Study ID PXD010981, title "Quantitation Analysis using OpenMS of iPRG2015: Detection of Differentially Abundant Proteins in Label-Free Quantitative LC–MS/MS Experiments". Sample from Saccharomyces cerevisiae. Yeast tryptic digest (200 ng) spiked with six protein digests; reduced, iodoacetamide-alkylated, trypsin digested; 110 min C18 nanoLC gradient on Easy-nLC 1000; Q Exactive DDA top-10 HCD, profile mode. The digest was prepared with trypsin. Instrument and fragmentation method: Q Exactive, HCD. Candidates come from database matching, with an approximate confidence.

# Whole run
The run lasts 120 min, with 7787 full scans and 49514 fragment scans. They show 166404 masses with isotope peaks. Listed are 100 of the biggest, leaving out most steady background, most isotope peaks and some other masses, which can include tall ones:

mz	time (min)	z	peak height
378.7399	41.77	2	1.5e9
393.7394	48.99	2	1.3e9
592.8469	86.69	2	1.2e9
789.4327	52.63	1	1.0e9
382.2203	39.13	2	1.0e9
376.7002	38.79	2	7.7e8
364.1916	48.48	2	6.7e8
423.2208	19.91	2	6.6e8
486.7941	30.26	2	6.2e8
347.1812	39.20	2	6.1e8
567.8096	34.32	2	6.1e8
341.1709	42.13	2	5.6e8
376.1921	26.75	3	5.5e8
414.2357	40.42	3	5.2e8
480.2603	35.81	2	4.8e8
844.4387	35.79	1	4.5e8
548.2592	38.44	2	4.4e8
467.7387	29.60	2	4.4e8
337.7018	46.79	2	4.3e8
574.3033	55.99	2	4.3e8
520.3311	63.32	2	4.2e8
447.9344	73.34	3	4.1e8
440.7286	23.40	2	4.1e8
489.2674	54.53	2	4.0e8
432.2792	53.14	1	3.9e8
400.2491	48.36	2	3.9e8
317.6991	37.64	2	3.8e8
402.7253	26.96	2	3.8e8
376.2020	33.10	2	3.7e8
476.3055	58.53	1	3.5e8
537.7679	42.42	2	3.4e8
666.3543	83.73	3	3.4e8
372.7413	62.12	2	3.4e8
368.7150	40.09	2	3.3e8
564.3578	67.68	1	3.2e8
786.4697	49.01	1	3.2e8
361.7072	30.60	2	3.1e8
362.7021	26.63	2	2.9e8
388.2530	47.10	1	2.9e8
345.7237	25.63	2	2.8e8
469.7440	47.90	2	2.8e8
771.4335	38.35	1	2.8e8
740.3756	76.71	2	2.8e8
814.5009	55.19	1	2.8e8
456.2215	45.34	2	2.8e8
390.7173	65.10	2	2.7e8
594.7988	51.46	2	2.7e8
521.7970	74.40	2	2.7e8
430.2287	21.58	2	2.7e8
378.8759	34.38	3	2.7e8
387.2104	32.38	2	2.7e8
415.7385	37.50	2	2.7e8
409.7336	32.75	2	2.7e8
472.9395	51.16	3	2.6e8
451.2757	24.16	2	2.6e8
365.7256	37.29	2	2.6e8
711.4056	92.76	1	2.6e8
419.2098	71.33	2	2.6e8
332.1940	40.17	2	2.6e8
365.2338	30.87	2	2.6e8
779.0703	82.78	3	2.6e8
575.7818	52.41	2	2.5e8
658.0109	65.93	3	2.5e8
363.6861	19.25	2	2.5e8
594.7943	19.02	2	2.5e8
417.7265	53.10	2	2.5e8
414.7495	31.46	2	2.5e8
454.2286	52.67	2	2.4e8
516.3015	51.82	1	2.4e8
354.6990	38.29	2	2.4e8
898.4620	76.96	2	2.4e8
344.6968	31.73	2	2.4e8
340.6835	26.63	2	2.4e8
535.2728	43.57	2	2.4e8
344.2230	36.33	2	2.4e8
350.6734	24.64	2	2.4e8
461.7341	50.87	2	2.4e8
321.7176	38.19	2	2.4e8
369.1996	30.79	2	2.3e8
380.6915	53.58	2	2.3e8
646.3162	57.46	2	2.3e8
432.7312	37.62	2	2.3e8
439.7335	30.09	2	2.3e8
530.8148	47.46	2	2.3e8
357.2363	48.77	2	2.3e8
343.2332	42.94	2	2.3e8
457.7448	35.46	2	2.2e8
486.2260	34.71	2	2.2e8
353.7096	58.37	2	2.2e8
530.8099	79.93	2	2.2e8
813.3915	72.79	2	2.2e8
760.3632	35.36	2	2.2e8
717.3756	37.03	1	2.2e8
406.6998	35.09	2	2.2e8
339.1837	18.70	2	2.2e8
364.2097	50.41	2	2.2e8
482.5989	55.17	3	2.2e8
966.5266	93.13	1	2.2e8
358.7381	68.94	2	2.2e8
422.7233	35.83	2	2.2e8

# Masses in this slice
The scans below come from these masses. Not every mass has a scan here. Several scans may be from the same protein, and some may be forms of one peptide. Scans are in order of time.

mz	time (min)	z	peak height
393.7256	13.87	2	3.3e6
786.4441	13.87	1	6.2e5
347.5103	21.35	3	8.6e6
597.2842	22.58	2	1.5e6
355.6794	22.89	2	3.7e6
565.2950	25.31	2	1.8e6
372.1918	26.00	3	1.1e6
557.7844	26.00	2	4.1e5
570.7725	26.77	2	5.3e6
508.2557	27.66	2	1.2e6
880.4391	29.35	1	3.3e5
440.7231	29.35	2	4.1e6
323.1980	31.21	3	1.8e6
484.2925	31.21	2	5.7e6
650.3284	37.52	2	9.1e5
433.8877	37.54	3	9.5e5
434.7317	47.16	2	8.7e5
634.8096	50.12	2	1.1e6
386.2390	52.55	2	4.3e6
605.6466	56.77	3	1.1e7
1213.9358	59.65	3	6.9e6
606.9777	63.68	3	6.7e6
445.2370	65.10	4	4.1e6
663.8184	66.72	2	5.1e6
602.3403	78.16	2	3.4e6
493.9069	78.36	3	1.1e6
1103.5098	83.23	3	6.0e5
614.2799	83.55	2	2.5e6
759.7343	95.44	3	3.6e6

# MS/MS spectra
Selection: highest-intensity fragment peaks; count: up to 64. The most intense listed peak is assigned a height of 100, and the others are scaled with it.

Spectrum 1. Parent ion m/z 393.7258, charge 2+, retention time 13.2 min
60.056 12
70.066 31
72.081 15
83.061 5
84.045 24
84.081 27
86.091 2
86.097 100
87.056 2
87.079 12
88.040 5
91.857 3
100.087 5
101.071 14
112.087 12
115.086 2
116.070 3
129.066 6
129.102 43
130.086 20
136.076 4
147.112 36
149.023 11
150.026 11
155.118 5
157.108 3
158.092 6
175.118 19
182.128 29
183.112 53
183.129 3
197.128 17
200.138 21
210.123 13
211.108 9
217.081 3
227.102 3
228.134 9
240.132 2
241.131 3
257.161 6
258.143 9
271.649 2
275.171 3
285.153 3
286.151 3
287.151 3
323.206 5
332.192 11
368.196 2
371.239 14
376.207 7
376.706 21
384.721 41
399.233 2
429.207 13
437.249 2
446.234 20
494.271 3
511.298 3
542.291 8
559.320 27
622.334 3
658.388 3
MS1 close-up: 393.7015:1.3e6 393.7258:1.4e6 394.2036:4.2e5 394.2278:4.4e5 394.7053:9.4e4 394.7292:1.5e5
Labelled peaks:
- y1 +K, 147.112
- y2 +Q, 275.171
- y3 +G, 332.192
- y4 +N, 446.234
- y5 +L, 559.320
- y6 +V, 658.388
- b2 +QV, 228.134
- y1-H2O, 129.102
- y1-NH3, 130.086
- y2-H2O, 257.161
- y2-NH3, 258.143
- y4-NH3, 429.207
- y5-NH3, 542.291
- y5-NH3²⁺, 271.649
- b2-H2O, 210.123
- b2-NH3, 211.108
- b3-H2O, 323.206
- b4-H2O, 437.249
- b5-H2O, 494.271
- b6-H2O, 622.334
- a1, 101.071
- a2, 200.138
- precursor-H2O²⁺, 384.721
- int LNG, 285.153
- immonium V, 72.081
- immonium Q-NH3, 84.045
- immonium K-NH3, 84.081
- immonium L/I, 86.097
- immonium N, 87.056
Possible sequences:
* QVLNGQK (confidence 0.99)
Source protein: Large ribosomal subunit protein uL13B (RPL16B, P26785)

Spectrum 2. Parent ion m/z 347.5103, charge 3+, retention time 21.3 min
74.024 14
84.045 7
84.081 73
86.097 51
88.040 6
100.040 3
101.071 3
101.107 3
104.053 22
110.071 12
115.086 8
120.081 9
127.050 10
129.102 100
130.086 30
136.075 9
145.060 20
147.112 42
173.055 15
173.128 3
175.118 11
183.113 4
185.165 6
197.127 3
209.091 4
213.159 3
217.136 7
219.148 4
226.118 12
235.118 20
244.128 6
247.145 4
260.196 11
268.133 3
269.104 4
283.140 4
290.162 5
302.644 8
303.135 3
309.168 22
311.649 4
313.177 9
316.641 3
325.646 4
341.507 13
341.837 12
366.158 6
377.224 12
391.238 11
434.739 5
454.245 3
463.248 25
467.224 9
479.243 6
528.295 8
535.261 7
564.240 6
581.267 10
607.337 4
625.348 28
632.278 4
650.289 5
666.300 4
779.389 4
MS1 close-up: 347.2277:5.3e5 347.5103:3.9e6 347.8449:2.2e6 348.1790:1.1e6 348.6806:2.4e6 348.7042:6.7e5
Labelled peaks:
- y1 +K, 147.112
- y2 +L, 260.196
- y3 +M, 391.238
- y4 +H, 528.295
- y5 +P, 625.348
- y5²⁺, 313.177
- y6²⁺ +K, 377.224
- y7²⁺ +D, 434.739
- y7³⁺, 290.162
- y8²⁺ +G, 463.248
- y8³⁺, 309.168
- b2 +N[Deamidated]G, 173.055
- b6, 650.289
- b6²⁺, 325.646
- y1-H2O, 129.102
- y1-NH3, 130.086
- y8-H2O²⁺, 454.245
- b6-H2O, 632.278
- b6-H2O²⁺, 316.641
- a1, 88.040
- a2, 145.060
- precursor-H2O³⁺, 341.507
- precursor-NH3³⁺, 341.837
- int PH, 235.118
- int DK, 244.128
- int HM, 269.104
- int PHM, 366.158
- int PHML, 479.243
- immonium K-NH3, 84.081
- immonium L/I, 86.097
- immonium K, 101.107
- immonium M, 104.053
- immonium H, 110.071
Possible sequences:
* N[Deamidated]GDKPHMLK (confidence 0.99)
Source protein: Large ribosomal subunit protein eL6A (RPL6A, Q02326)

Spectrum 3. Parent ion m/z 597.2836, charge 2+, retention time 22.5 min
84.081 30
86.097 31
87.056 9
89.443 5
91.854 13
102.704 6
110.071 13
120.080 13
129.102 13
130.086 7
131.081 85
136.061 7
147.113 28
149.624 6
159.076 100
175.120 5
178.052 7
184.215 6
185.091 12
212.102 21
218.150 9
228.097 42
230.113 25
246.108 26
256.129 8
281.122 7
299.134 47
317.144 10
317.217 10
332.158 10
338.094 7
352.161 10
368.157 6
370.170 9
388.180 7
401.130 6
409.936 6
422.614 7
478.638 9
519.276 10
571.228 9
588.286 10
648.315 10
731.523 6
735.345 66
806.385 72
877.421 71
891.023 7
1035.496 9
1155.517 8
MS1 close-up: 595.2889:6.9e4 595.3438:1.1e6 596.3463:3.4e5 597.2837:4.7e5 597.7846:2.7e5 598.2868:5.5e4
Labelled peaks:
- y1 +K, 147.113
- y2 +A, 218.150
- y3 +V, 317.217
- y5 +SD, 519.276
- y6 +E, 648.315
- y7 +S, 735.345
- y8 +A, 806.385
- y9 +A, 877.421
- y11 +SA, 1035.496
- b2 +SA, 159.076
- b3 +S, 246.108
- b4 +A, 317.144
- b5 +A, 388.180
- y1-H2O, 129.102
- y1-NH3, 130.086
- b3-H2O, 228.097
- b4-H2O, 299.134
- b5-H2O, 370.170
- a2, 131.081
- precursor-H2O²⁺, 588.286
- int ASA-H2O, 212.102
- int ASA, 230.113
- immonium K-NH3, 84.081
Possible sequences:
* SASAAASESDVAK (confidence 0.99)
Source protein: Large ribosomal subunit protein uL13B (RPL16B, P26785)

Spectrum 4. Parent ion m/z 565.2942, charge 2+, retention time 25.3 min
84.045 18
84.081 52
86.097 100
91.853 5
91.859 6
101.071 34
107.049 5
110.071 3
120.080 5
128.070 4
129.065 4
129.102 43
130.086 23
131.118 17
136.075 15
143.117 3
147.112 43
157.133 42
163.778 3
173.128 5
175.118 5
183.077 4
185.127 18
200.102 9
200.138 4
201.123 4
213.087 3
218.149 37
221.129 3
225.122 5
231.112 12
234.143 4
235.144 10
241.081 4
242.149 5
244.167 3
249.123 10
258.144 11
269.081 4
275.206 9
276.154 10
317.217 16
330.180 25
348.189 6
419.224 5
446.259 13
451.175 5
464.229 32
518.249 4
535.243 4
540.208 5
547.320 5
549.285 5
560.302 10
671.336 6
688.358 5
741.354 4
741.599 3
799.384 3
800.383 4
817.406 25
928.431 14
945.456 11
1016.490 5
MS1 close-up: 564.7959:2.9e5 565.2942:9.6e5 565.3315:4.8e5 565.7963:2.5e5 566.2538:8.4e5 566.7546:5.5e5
Labelled peaks:
- y1 +K, 147.112
- y2 +E, 276.154
- y4 +GI, 446.259
- y5 +N, 560.302
- y6 +Q, 688.358
- y7 +E, 817.406
- y8 +Q, 945.456
- y9 +A, 1016.490
- b2 +LA, 185.127
- b7, 741.354
- y1-H2O, 129.102
- y1-NH3, 130.086
- y2-H2O, 258.144
- y6-NH3, 671.336
- y7-H2O, 799.384
- y7-NH3, 800.383
- y8-NH3, 928.431
- y8-H2O²⁺, 464.229
- a2, 157.133
- int AQ, 200.102
- immonium E-H2O, 84.045
- immonium K-NH3, 84.081
- immonium L/I, 86.097
- immonium Q, 101.071
Possible sequences:
* LAQEQNGIEK (confidence 0.99)
Source protein: Nucleolar pre-ribosomal-associated protein 1 (URB1, P34241)

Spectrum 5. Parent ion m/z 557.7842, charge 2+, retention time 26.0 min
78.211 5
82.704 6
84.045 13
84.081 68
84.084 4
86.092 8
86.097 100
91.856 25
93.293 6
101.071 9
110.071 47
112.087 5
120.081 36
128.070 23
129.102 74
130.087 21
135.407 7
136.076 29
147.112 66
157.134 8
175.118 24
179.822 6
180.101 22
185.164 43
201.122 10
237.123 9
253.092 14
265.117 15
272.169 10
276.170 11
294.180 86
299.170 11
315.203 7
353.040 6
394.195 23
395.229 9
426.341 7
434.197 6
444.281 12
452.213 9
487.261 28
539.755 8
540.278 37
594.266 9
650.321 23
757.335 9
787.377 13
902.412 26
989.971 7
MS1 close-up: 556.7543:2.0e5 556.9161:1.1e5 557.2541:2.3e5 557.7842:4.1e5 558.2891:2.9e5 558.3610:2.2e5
Labelled peaks:
- y1 +R, 175.118
- y2 +P, 272.169
- y4 +TN, 487.261
- y5 +Y, 650.321
- y6 +H, 787.377
- y6²⁺, 394.195
- y7 +D, 902.412
- a2, 185.164
- immonium L/I, 86.097
- immonium H, 110.071
- immonium R-NH3, 112.087
- immonium Y, 136.076
Possible sequences:
* VIDHYTNPR (confidence 0.99)
Source protein: Iron sulfur cluster assembly protein 2, mitochondrial (ISU2, Q12056)

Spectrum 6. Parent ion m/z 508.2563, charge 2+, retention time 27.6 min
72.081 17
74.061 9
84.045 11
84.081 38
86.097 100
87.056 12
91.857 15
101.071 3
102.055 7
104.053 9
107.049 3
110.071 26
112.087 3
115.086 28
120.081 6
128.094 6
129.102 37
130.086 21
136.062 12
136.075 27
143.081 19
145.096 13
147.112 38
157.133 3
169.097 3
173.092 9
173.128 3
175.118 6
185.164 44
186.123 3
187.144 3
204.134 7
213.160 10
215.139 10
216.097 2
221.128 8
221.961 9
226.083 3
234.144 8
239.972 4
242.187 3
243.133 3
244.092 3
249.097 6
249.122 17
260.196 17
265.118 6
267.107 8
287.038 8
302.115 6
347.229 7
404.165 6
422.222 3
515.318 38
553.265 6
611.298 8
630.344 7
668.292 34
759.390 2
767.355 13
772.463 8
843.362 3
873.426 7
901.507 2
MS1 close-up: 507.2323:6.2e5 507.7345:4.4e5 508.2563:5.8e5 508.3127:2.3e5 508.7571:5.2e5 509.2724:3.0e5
Labelled peaks:
- y1 +K, 147.112
- y2 +I, 260.196
- y3 +S, 347.229
- y5 +PA, 515.318
- y6 +D, 630.344
- y7 +E, 759.390
- y8 +N, 873.426
- b2 +AA, 143.081
- y1-H2O, 129.102
- y1-NH3, 130.086
- y2-H2O, 242.187
- a2, 115.086
- immonium E-H2O, 84.045
- immonium K-NH3, 84.081
- immonium L/I, 86.097
- immonium N, 87.056
- immonium E, 102.055
Possible sequences:
* AANEDPASIK (confidence 0.99)
Source protein: Nucleolar pre-ribosomal-associated protein 1 (URB1, P34241)

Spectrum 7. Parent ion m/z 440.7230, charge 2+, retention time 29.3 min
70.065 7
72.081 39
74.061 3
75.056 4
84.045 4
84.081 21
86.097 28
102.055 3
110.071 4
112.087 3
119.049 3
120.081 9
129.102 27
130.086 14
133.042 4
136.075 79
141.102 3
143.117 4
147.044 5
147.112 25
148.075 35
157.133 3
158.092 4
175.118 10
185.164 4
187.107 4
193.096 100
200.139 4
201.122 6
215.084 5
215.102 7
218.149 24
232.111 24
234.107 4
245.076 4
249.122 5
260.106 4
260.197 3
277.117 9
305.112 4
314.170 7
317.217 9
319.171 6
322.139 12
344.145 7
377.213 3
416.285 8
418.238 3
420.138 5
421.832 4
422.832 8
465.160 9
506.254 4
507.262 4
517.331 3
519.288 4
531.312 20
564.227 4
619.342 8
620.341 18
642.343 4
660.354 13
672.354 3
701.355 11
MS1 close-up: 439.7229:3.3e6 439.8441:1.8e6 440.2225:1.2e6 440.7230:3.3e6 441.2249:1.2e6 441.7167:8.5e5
Labelled peaks:
- y1 +K, 147.112
- y2 +A, 218.149
- y3 +V, 317.217
- y4 +V, 416.285
- y5 +D, 531.312
- y6 +E, 660.354
- b3 +[Carbamidomethyl]-YED, 465.160
- b4 +V, 564.227
- y1-H2O, 129.102
- y1-NH3, 130.086
- y2-H2O, 200.139
- y2-NH3, 201.122
- y6-H2O, 642.343
- a1, 193.096
- a2, 322.139
- int DV-CO, 187.107
- int DV, 215.102
- int ED, 245.076
- int DVV, 314.170
- int EDV, 344.145
- immonium V, 72.081
- immonium E-H2O, 84.045
- immonium K-NH3, 84.081
- immonium E, 102.055
- immonium Y, 136.075
Possible sequences:
* [Carbamidomethyl]-YEDVVAK (confidence 0.90)
Source protein: Large ribosomal subunit protein uL13B (RPL16B, P26785) (or a close relative)

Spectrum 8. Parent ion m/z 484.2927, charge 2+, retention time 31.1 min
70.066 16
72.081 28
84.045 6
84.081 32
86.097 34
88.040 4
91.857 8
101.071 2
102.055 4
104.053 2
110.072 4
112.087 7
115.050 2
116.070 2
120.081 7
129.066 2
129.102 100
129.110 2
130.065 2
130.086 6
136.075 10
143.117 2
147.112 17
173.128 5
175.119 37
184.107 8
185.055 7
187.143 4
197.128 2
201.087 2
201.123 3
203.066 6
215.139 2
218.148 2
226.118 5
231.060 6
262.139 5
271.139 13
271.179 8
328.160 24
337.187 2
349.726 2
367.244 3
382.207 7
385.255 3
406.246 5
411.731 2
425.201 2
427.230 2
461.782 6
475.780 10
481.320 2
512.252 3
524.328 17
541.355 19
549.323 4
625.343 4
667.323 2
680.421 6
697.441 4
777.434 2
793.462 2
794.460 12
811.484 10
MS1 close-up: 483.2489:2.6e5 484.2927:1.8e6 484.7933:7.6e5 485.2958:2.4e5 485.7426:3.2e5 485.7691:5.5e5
Labelled peaks:
- y1 +R, 175.119
- y4 +PLR, 541.355
- y4²⁺, 271.179
- y6 +GV, 697.441
- y7 +N, 811.484
- y7²⁺, 406.246
- b2 +[Carbamidomethyl]-VN, 271.139
- b3 +G, 328.160
- b4 +V, 427.230
- b7 +PLR, 793.462
- y4-NH3, 524.328
- y6-NH3, 680.421
- y7-NH3, 794.460
- a1, 129.102
- precursor-NH3²⁺, 475.780
- int VP, 197.128
- int PLR, 367.244
- immonium P, 70.066
- immonium V, 72.081
- immonium L/I, 86.097
- immonium R-NH3, 112.087
Possible sequences:
* [Carbamidomethyl]-VNGVPLRR (confidence 0.90)
Source protein: Large ribosomal subunit protein eL6A (RPL6A, Q02326) (or a close relative)

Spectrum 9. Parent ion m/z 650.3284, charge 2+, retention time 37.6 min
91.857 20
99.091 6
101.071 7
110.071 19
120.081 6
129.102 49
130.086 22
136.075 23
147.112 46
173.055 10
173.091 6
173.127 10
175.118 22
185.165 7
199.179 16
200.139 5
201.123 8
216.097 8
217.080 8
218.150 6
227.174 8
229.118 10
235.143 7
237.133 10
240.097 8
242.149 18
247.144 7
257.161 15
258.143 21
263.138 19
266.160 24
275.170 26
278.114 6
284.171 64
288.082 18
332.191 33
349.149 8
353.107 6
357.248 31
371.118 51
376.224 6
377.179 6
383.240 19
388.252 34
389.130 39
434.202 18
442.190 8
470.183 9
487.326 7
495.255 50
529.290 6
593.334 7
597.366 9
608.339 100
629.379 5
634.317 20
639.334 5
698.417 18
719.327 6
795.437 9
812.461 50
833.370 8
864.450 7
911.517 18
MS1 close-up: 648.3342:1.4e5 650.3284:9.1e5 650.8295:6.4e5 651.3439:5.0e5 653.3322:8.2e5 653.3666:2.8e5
Labelled peaks:
- y1 +K, 147.112
- y2 +H, 284.171
- y3 +V, 383.240
- y5 +TL, 597.366
- y6 +T, 698.417
- y7 +N, 812.461
- y8 +V, 911.517
- b2 +DG, 173.055
- b3 +D, 288.082
- b4 +T, 389.130
- y1-H2O, 129.102
- y1-NH3, 130.086
- y2-H2O, 266.160
- y7-NH3, 795.437
- b4-H2O, 371.118
- b5-H2O, 470.183
- immonium H, 110.071
Possible sequences:
* DGDTVNTTLVHK (confidence 0.99)
Source protein: Protein MSO1 (MSO1, P53604)

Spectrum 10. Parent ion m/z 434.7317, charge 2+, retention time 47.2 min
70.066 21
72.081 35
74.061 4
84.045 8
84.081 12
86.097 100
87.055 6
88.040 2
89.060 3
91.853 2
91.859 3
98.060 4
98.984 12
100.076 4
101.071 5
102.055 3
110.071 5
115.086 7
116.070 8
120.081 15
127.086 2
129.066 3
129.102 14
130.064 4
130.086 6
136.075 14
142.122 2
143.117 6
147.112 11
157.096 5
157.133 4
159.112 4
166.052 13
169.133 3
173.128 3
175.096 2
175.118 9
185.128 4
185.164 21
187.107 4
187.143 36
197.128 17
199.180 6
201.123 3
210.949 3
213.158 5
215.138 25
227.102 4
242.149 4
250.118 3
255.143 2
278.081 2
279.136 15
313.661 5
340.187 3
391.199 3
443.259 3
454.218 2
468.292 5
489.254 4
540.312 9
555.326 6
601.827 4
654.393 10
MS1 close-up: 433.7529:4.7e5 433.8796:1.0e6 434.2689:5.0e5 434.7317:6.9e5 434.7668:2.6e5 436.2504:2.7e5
Labelled peaks: none made
Possible sequences: no confident match

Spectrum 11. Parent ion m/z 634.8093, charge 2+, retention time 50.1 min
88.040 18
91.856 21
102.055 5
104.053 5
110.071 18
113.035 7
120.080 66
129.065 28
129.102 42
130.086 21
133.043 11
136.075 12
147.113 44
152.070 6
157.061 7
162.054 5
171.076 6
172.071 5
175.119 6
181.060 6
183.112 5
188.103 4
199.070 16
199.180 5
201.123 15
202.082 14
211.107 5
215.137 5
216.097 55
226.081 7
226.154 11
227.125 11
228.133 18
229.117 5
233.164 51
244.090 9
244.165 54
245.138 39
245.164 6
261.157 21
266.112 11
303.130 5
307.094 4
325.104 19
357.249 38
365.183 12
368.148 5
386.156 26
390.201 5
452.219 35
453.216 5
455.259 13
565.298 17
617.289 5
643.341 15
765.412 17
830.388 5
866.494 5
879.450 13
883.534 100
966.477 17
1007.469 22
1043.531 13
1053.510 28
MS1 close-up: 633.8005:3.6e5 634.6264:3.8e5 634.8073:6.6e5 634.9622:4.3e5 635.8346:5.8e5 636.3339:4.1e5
Labelled peaks:
- y1 +K, 147.113
- y3 +SM, 365.183
- y4 +S, 452.219
- y5 +I, 565.298
- y7 +SL, 765.412
- y8 +N, 879.450
- y9 +S, 966.477
- y10 +S, 1053.510
- b2 +TN, 216.097
- b3 +S, 303.130
- y1-H2O, 129.102
- y1-NH3, 130.086
- b2-NH3, 199.070
- a2, 188.103
- immonium M, 104.053
Possible sequences:
* TNSSNSLISSMK (confidence 0.99)
Source protein: Nucleolar pre-ribosomal-associated protein 1 (URB1, P34241)

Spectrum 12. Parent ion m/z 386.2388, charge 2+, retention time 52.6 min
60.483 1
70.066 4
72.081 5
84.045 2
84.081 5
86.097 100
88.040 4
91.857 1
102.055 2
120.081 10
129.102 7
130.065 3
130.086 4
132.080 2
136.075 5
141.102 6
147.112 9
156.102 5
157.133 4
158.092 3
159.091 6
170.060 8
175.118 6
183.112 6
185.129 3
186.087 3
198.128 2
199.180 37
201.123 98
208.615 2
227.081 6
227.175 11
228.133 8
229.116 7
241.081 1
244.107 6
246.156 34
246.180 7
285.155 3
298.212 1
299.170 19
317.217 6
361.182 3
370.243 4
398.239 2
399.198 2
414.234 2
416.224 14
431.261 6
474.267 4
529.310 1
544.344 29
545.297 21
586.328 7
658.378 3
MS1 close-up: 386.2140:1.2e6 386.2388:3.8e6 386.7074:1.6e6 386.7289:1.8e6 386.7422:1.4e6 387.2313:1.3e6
Labelled peaks:
- y1 +R, 175.118
- y2 +A, 246.156
- y3 +D, 361.182
- y4 +L, 474.267
- y5 +A, 545.297
- y6 +L, 658.378
- b2 +LL, 227.175
- b3 +A, 298.212
- y1-NH3, 158.092
- a2, 199.180
- immonium L/I, 86.097
- immonium D, 88.040
Possible sequences:
* LLALDAR (confidence 0.99)
Source protein: U3 small nucleolar RNA-associated protein 5 (UTP5, Q04177)

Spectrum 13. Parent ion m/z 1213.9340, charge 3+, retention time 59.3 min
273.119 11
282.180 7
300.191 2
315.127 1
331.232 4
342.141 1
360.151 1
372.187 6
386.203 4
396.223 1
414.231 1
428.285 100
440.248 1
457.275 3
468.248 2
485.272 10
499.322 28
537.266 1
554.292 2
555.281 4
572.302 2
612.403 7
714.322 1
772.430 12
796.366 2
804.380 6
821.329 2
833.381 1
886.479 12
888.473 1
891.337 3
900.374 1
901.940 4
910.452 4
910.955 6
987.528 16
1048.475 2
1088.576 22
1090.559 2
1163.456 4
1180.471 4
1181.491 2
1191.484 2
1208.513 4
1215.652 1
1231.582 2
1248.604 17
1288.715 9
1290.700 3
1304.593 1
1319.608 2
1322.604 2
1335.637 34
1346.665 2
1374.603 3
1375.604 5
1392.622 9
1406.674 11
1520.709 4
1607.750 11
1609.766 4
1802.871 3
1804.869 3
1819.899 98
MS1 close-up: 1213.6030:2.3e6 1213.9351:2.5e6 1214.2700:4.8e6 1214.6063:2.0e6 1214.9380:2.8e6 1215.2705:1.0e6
Labelled peaks: none made
Possible sequences: no confident match

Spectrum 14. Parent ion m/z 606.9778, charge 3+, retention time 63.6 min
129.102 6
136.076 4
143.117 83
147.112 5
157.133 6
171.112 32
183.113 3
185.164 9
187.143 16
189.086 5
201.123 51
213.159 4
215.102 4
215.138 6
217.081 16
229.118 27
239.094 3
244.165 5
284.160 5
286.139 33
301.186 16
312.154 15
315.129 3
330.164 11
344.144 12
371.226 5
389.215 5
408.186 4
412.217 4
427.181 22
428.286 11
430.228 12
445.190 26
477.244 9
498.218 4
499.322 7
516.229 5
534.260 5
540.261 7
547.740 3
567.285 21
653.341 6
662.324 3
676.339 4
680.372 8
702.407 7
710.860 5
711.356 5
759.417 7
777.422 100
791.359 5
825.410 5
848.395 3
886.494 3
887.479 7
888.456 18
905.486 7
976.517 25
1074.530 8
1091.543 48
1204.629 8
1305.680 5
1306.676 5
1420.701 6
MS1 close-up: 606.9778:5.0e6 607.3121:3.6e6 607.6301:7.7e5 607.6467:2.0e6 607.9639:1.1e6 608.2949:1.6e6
Labelled peaks:
- y1 +K, 147.112
- y2 +P, 244.165
- y3 +G, 301.186
- y4 +E, 430.228
- y5 +H, 567.285
- y6 +L, 680.372
- y7 +P, 777.422
- y7²⁺, 389.215
- y8 +Q, 905.486
- y9 +A, 976.517
- y10 +D, 1091.543
- y11 +I, 1204.629
- y12 +T, 1305.680
- y12²⁺, 653.341
- y13 +D, 1420.701
- y13²⁺, 710.860
- b2 +AV, 171.112
- b3 +D, 286.139
- y1-H2O, 129.102
- y3-NH3, 284.160
- y4-H2O, 412.217
- y7-H2O, 759.417
- y8-NH3, 888.456
- a2, 143.117
- int TI-CO, 187.143
- int DT-CO, 189.086
- int DI-CO, 201.123
- int VD, 215.102
- int TI, 215.138
- int DT, 217.081
- int DI, 229.118
- int IDT-H2O, 312.154
- int DAQ, 315.129
- int IDT, 330.164
- int DID, 344.144
- int DIDT, 445.190
- int PLHE, 477.244
- y13²⁺ M+1, 711.356
- y12 M+1, 1306.676
Possible sequences:
* AVDIDTIDAQPLHEGPK (confidence 0.99)
Source protein: Vacuolar basic amino acid transporter 4 (VBA4, Q04602)

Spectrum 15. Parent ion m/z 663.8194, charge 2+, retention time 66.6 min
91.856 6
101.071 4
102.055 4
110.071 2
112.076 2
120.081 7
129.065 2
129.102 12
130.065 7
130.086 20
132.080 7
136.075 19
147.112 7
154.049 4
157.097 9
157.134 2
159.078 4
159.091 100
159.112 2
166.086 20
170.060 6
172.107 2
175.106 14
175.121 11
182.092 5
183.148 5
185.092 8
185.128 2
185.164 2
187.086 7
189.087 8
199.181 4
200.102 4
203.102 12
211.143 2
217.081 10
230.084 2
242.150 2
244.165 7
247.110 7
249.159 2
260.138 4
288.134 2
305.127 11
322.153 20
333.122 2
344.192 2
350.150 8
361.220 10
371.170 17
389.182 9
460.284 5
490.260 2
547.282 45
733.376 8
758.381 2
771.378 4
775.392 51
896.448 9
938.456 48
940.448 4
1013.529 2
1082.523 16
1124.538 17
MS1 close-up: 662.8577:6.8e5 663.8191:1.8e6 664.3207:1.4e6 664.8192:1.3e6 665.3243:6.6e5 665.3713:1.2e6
Labelled peaks:
- y1 +R, 175.121
- y3 +SV, 361.220
- y4 +E, 490.260
- y5 +G, 547.282
- y7 +LD, 775.392
- y8 +Y, 938.456
- y9 +W, 1124.538
- b2 +TT, 203.102
- b3 +W, 389.182
- y3-NH3, 344.192
- b2-H2O, 185.092
- b3-H2O, 371.170
- a2, 175.106
- int ES-CO, 189.087
- int ES, 217.081
- int TW-CO, 260.138
- int TW, 288.134
- int WY-CO, 322.153
- int WY, 350.150
- immonium E, 102.055
- immonium Y, 136.075
- immonium W, 159.091
Possible sequences:
* TTWYLDGESVR (confidence 0.99)
Source protein: Congo red hypersensitive protein 1 (CRH1, P53301)

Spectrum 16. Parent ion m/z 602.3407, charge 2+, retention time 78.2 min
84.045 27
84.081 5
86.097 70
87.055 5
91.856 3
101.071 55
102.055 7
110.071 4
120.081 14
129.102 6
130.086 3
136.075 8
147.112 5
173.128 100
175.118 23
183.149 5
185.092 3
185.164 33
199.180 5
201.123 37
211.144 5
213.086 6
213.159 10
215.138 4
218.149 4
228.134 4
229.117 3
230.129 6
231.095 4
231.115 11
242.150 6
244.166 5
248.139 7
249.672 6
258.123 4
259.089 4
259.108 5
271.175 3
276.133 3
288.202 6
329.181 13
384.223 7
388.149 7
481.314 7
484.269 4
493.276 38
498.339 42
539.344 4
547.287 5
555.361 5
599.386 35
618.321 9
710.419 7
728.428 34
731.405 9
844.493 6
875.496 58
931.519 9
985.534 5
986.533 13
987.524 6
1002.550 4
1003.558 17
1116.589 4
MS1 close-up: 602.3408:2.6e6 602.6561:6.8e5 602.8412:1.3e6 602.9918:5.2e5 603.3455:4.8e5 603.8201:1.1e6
Labelled peaks:
- y1 +R, 175.118
- y2 +I, 288.202
- y4 +PI, 498.339
- y5 +T, 599.386
- y6 +E, 728.428
- y7 +F, 875.496
- y8 +Q, 1003.558
- b2 +SL, 201.123
- b3 +Q, 329.181
- y2-NH3, 271.175
- y4-NH3, 481.314
- y6-H2O, 710.419
- y8-NH3, 986.533
- y8-H2O²⁺, 493.276
- a2, 173.128
- int PI-CO, 183.149
- int PI, 211.144
- int ET-H2O, 213.086
- int ET, 231.095
- int LQ, 242.150
- int QF-CO, 248.139
- int QF, 276.133
- immonium E-H2O, 84.045
- immonium L/I, 86.097
- immonium Q, 101.071
- immonium E, 102.055
- immonium F, 120.081
Possible sequences:
* SLQFETPIIR (confidence 0.99)
Source protein: Nucleolar pre-ribosomal-associated protein 1 (URB1, P34241)

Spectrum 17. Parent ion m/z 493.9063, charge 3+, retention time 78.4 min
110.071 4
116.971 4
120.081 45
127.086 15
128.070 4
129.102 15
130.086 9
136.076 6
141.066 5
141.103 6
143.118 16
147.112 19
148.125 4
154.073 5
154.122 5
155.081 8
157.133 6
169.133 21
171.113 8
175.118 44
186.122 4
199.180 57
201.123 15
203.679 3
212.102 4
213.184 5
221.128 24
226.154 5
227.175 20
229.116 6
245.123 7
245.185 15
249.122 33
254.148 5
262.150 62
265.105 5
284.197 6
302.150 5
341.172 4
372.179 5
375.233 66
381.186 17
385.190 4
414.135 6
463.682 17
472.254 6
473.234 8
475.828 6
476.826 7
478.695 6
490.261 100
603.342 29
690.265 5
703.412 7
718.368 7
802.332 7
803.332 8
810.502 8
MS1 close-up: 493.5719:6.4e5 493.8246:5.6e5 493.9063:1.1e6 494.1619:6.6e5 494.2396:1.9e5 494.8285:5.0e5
Labelled peaks: none made
Possible sequences: no confident match

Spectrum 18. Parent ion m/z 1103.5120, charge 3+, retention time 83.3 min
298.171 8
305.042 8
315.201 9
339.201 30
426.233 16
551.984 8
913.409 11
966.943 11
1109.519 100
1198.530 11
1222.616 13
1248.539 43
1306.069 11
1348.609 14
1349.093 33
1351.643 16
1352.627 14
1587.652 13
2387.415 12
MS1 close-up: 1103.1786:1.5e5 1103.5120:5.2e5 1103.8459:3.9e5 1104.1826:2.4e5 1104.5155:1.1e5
Labelled peaks:
- y8, 913.409
- y10 +PV, 1109.519
- y11 +L, 1222.616
- y12 +E, 1351.643
- y17²⁺, 966.943
- y22²⁺, 1248.539
- y24²⁺ +SI, 1348.609
- int PLQ, 339.201
- int SPLQ, 426.233
Possible sequences:
* SVSPLQSITSC[Carbamidomethyl]NTPMSEHELPVSSSNSFER as its M+1 isotope (confidence 0.60)
* anything else (confidence 0.40)
Source protein: Vacuolar basic amino acid transporter 4 (VBA4, Q04602), if the peptide is right

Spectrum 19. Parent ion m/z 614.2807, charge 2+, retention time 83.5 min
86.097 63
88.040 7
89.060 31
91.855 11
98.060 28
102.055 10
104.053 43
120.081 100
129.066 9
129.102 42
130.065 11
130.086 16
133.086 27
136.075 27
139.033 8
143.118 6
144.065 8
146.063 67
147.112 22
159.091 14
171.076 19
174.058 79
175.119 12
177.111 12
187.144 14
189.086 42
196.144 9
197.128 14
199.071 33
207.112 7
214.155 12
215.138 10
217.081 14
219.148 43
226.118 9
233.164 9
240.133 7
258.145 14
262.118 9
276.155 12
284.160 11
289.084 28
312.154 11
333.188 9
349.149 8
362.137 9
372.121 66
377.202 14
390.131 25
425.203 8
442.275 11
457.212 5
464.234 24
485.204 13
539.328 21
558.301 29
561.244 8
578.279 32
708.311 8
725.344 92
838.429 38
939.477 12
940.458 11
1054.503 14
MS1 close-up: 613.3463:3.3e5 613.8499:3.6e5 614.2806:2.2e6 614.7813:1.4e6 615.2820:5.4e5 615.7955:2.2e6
Labelled peaks:
- y1 +K, 147.112
- y2 +E, 276.155
- y3 +T, 377.202
- y4 +S, 464.234
- y5 +N, 578.279
- y6 +F, 725.344
- y7 +L, 838.429
- y8 +T, 939.477
- y9 +D, 1054.503
- b1 +[Acetyl]-M, 174.058
- b2 +D, 289.084
- b3 +T, 390.131
- y1-H2O, 129.102
- y1-NH3, 130.086
- y2-H2O, 258.145
- b3-H2O, 372.121
- b4-H2O, 485.204
- a1, 146.063
- a3, 362.137
- int ST-H2O, 171.076
- int TL-CO, 187.144
- int ST, 189.086
- int TL-H2O, 197.128
- int DT-H2O, 199.071
- int TL, 215.138
- int DT, 217.081
- int FN, 262.118
- int FNS, 349.149
- immonium L/I, 86.097
- immonium D, 88.040
- immonium E, 102.055
- immonium M, 104.053
- immonium F, 120.081
Possible sequences:
* [Acetyl]-MDTLFNSTEK (confidence 0.99)
Source protein: Prefoldin subunit 3 (PAC10, P48363)

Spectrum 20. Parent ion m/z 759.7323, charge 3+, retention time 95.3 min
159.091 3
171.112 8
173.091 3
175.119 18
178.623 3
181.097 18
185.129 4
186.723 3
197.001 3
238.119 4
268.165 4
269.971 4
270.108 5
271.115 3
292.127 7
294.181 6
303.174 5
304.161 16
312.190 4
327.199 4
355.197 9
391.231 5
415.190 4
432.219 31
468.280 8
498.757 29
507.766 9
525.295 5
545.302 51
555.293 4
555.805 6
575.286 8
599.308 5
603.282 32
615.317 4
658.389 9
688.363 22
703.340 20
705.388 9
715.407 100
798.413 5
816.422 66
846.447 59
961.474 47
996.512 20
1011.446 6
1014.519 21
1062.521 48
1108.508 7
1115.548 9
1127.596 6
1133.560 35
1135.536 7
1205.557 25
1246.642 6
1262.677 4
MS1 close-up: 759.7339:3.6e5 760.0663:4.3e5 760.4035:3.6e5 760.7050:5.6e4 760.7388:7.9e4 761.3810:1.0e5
Labelled peaks: none made
Possible sequences: unknown

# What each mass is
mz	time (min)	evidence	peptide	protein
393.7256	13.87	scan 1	QVLNGQK	RPL16B
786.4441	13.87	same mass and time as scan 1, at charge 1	QVLNGQK	RPL16B
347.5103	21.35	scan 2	N[Deamidated]GDKPHMLK	RPL6A
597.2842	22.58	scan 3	SASAAASESDVAK	RPL16B
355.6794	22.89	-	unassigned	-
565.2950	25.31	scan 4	LAQEQNGIEK	URB1
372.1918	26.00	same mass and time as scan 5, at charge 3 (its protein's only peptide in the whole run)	VIDHYTNPR	ISU2 (rests on one peptide)
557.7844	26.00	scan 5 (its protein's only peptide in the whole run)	VIDHYTNPR	ISU2 (rests on one peptide)
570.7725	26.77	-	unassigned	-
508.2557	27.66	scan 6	AANEDPASIK	URB1
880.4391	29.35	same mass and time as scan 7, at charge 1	[Carbamidomethyl]-YEDVVAK	RPL16B (or a close relative)
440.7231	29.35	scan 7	[Carbamidomethyl]-YEDVVAK	RPL16B (or a close relative)
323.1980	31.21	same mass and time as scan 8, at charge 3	[Carbamidomethyl]-VNGVPLRR	RPL6A (or a close relative)
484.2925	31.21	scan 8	[Carbamidomethyl]-VNGVPLRR	RPL6A (or a close relative)
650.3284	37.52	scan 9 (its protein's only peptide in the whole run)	DGDTVNTTLVHK	MSO1 (rests on one peptide)
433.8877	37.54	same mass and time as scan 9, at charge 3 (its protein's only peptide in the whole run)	DGDTVNTTLVHK	MSO1 (rests on one peptide)
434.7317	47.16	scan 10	unassigned	-
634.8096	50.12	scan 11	TNSSNSLISSMK	URB1
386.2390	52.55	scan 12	LLALDAR	UTP5
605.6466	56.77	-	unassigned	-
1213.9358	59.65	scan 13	unassigned	-
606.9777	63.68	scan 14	AVDIDTIDAQPLHEGPK	VBA4
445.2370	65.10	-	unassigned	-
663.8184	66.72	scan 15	TTWYLDGESVR	CRH1
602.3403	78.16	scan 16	SLQFETPIIR	URB1
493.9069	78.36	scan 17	unassigned	-
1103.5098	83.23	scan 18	SVSPLQSITSC[Carbamidomethyl]NTPMSEHELPVSSSNSFER as its M+1 isotope (uncertain)	VBA4, if the peptide is right
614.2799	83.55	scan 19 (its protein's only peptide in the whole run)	[Acetyl]-MDTLFNSTEK	PAC10 (rests on one peptide)
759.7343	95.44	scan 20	unassigned	-

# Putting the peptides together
- Scans 1, 3 and 7: 3 peptides of Large ribosomal subunit protein uL13B (RPL16B, P26785). These scans cover residues 25-31, 148-154 and 179-191 of its 198 residues. 1 of the peptides could also come from a close relative.
- Scans 2 and 8: 2 peptides of Large ribosomal subunit protein eL6A (RPL6A, Q02326). These scans cover residues 71-78 and 167-175 of its 176 residues. 1 of the peptides could also come from a close relative.
- Scans 4, 6, 11 and 16: 4 peptides of Nucleolar pre-ribosomal-associated protein 1 (URB1, P34241). These scans cover residues 438-447, 753-764, 971-980 and 1723-1732 of its 1764 residues.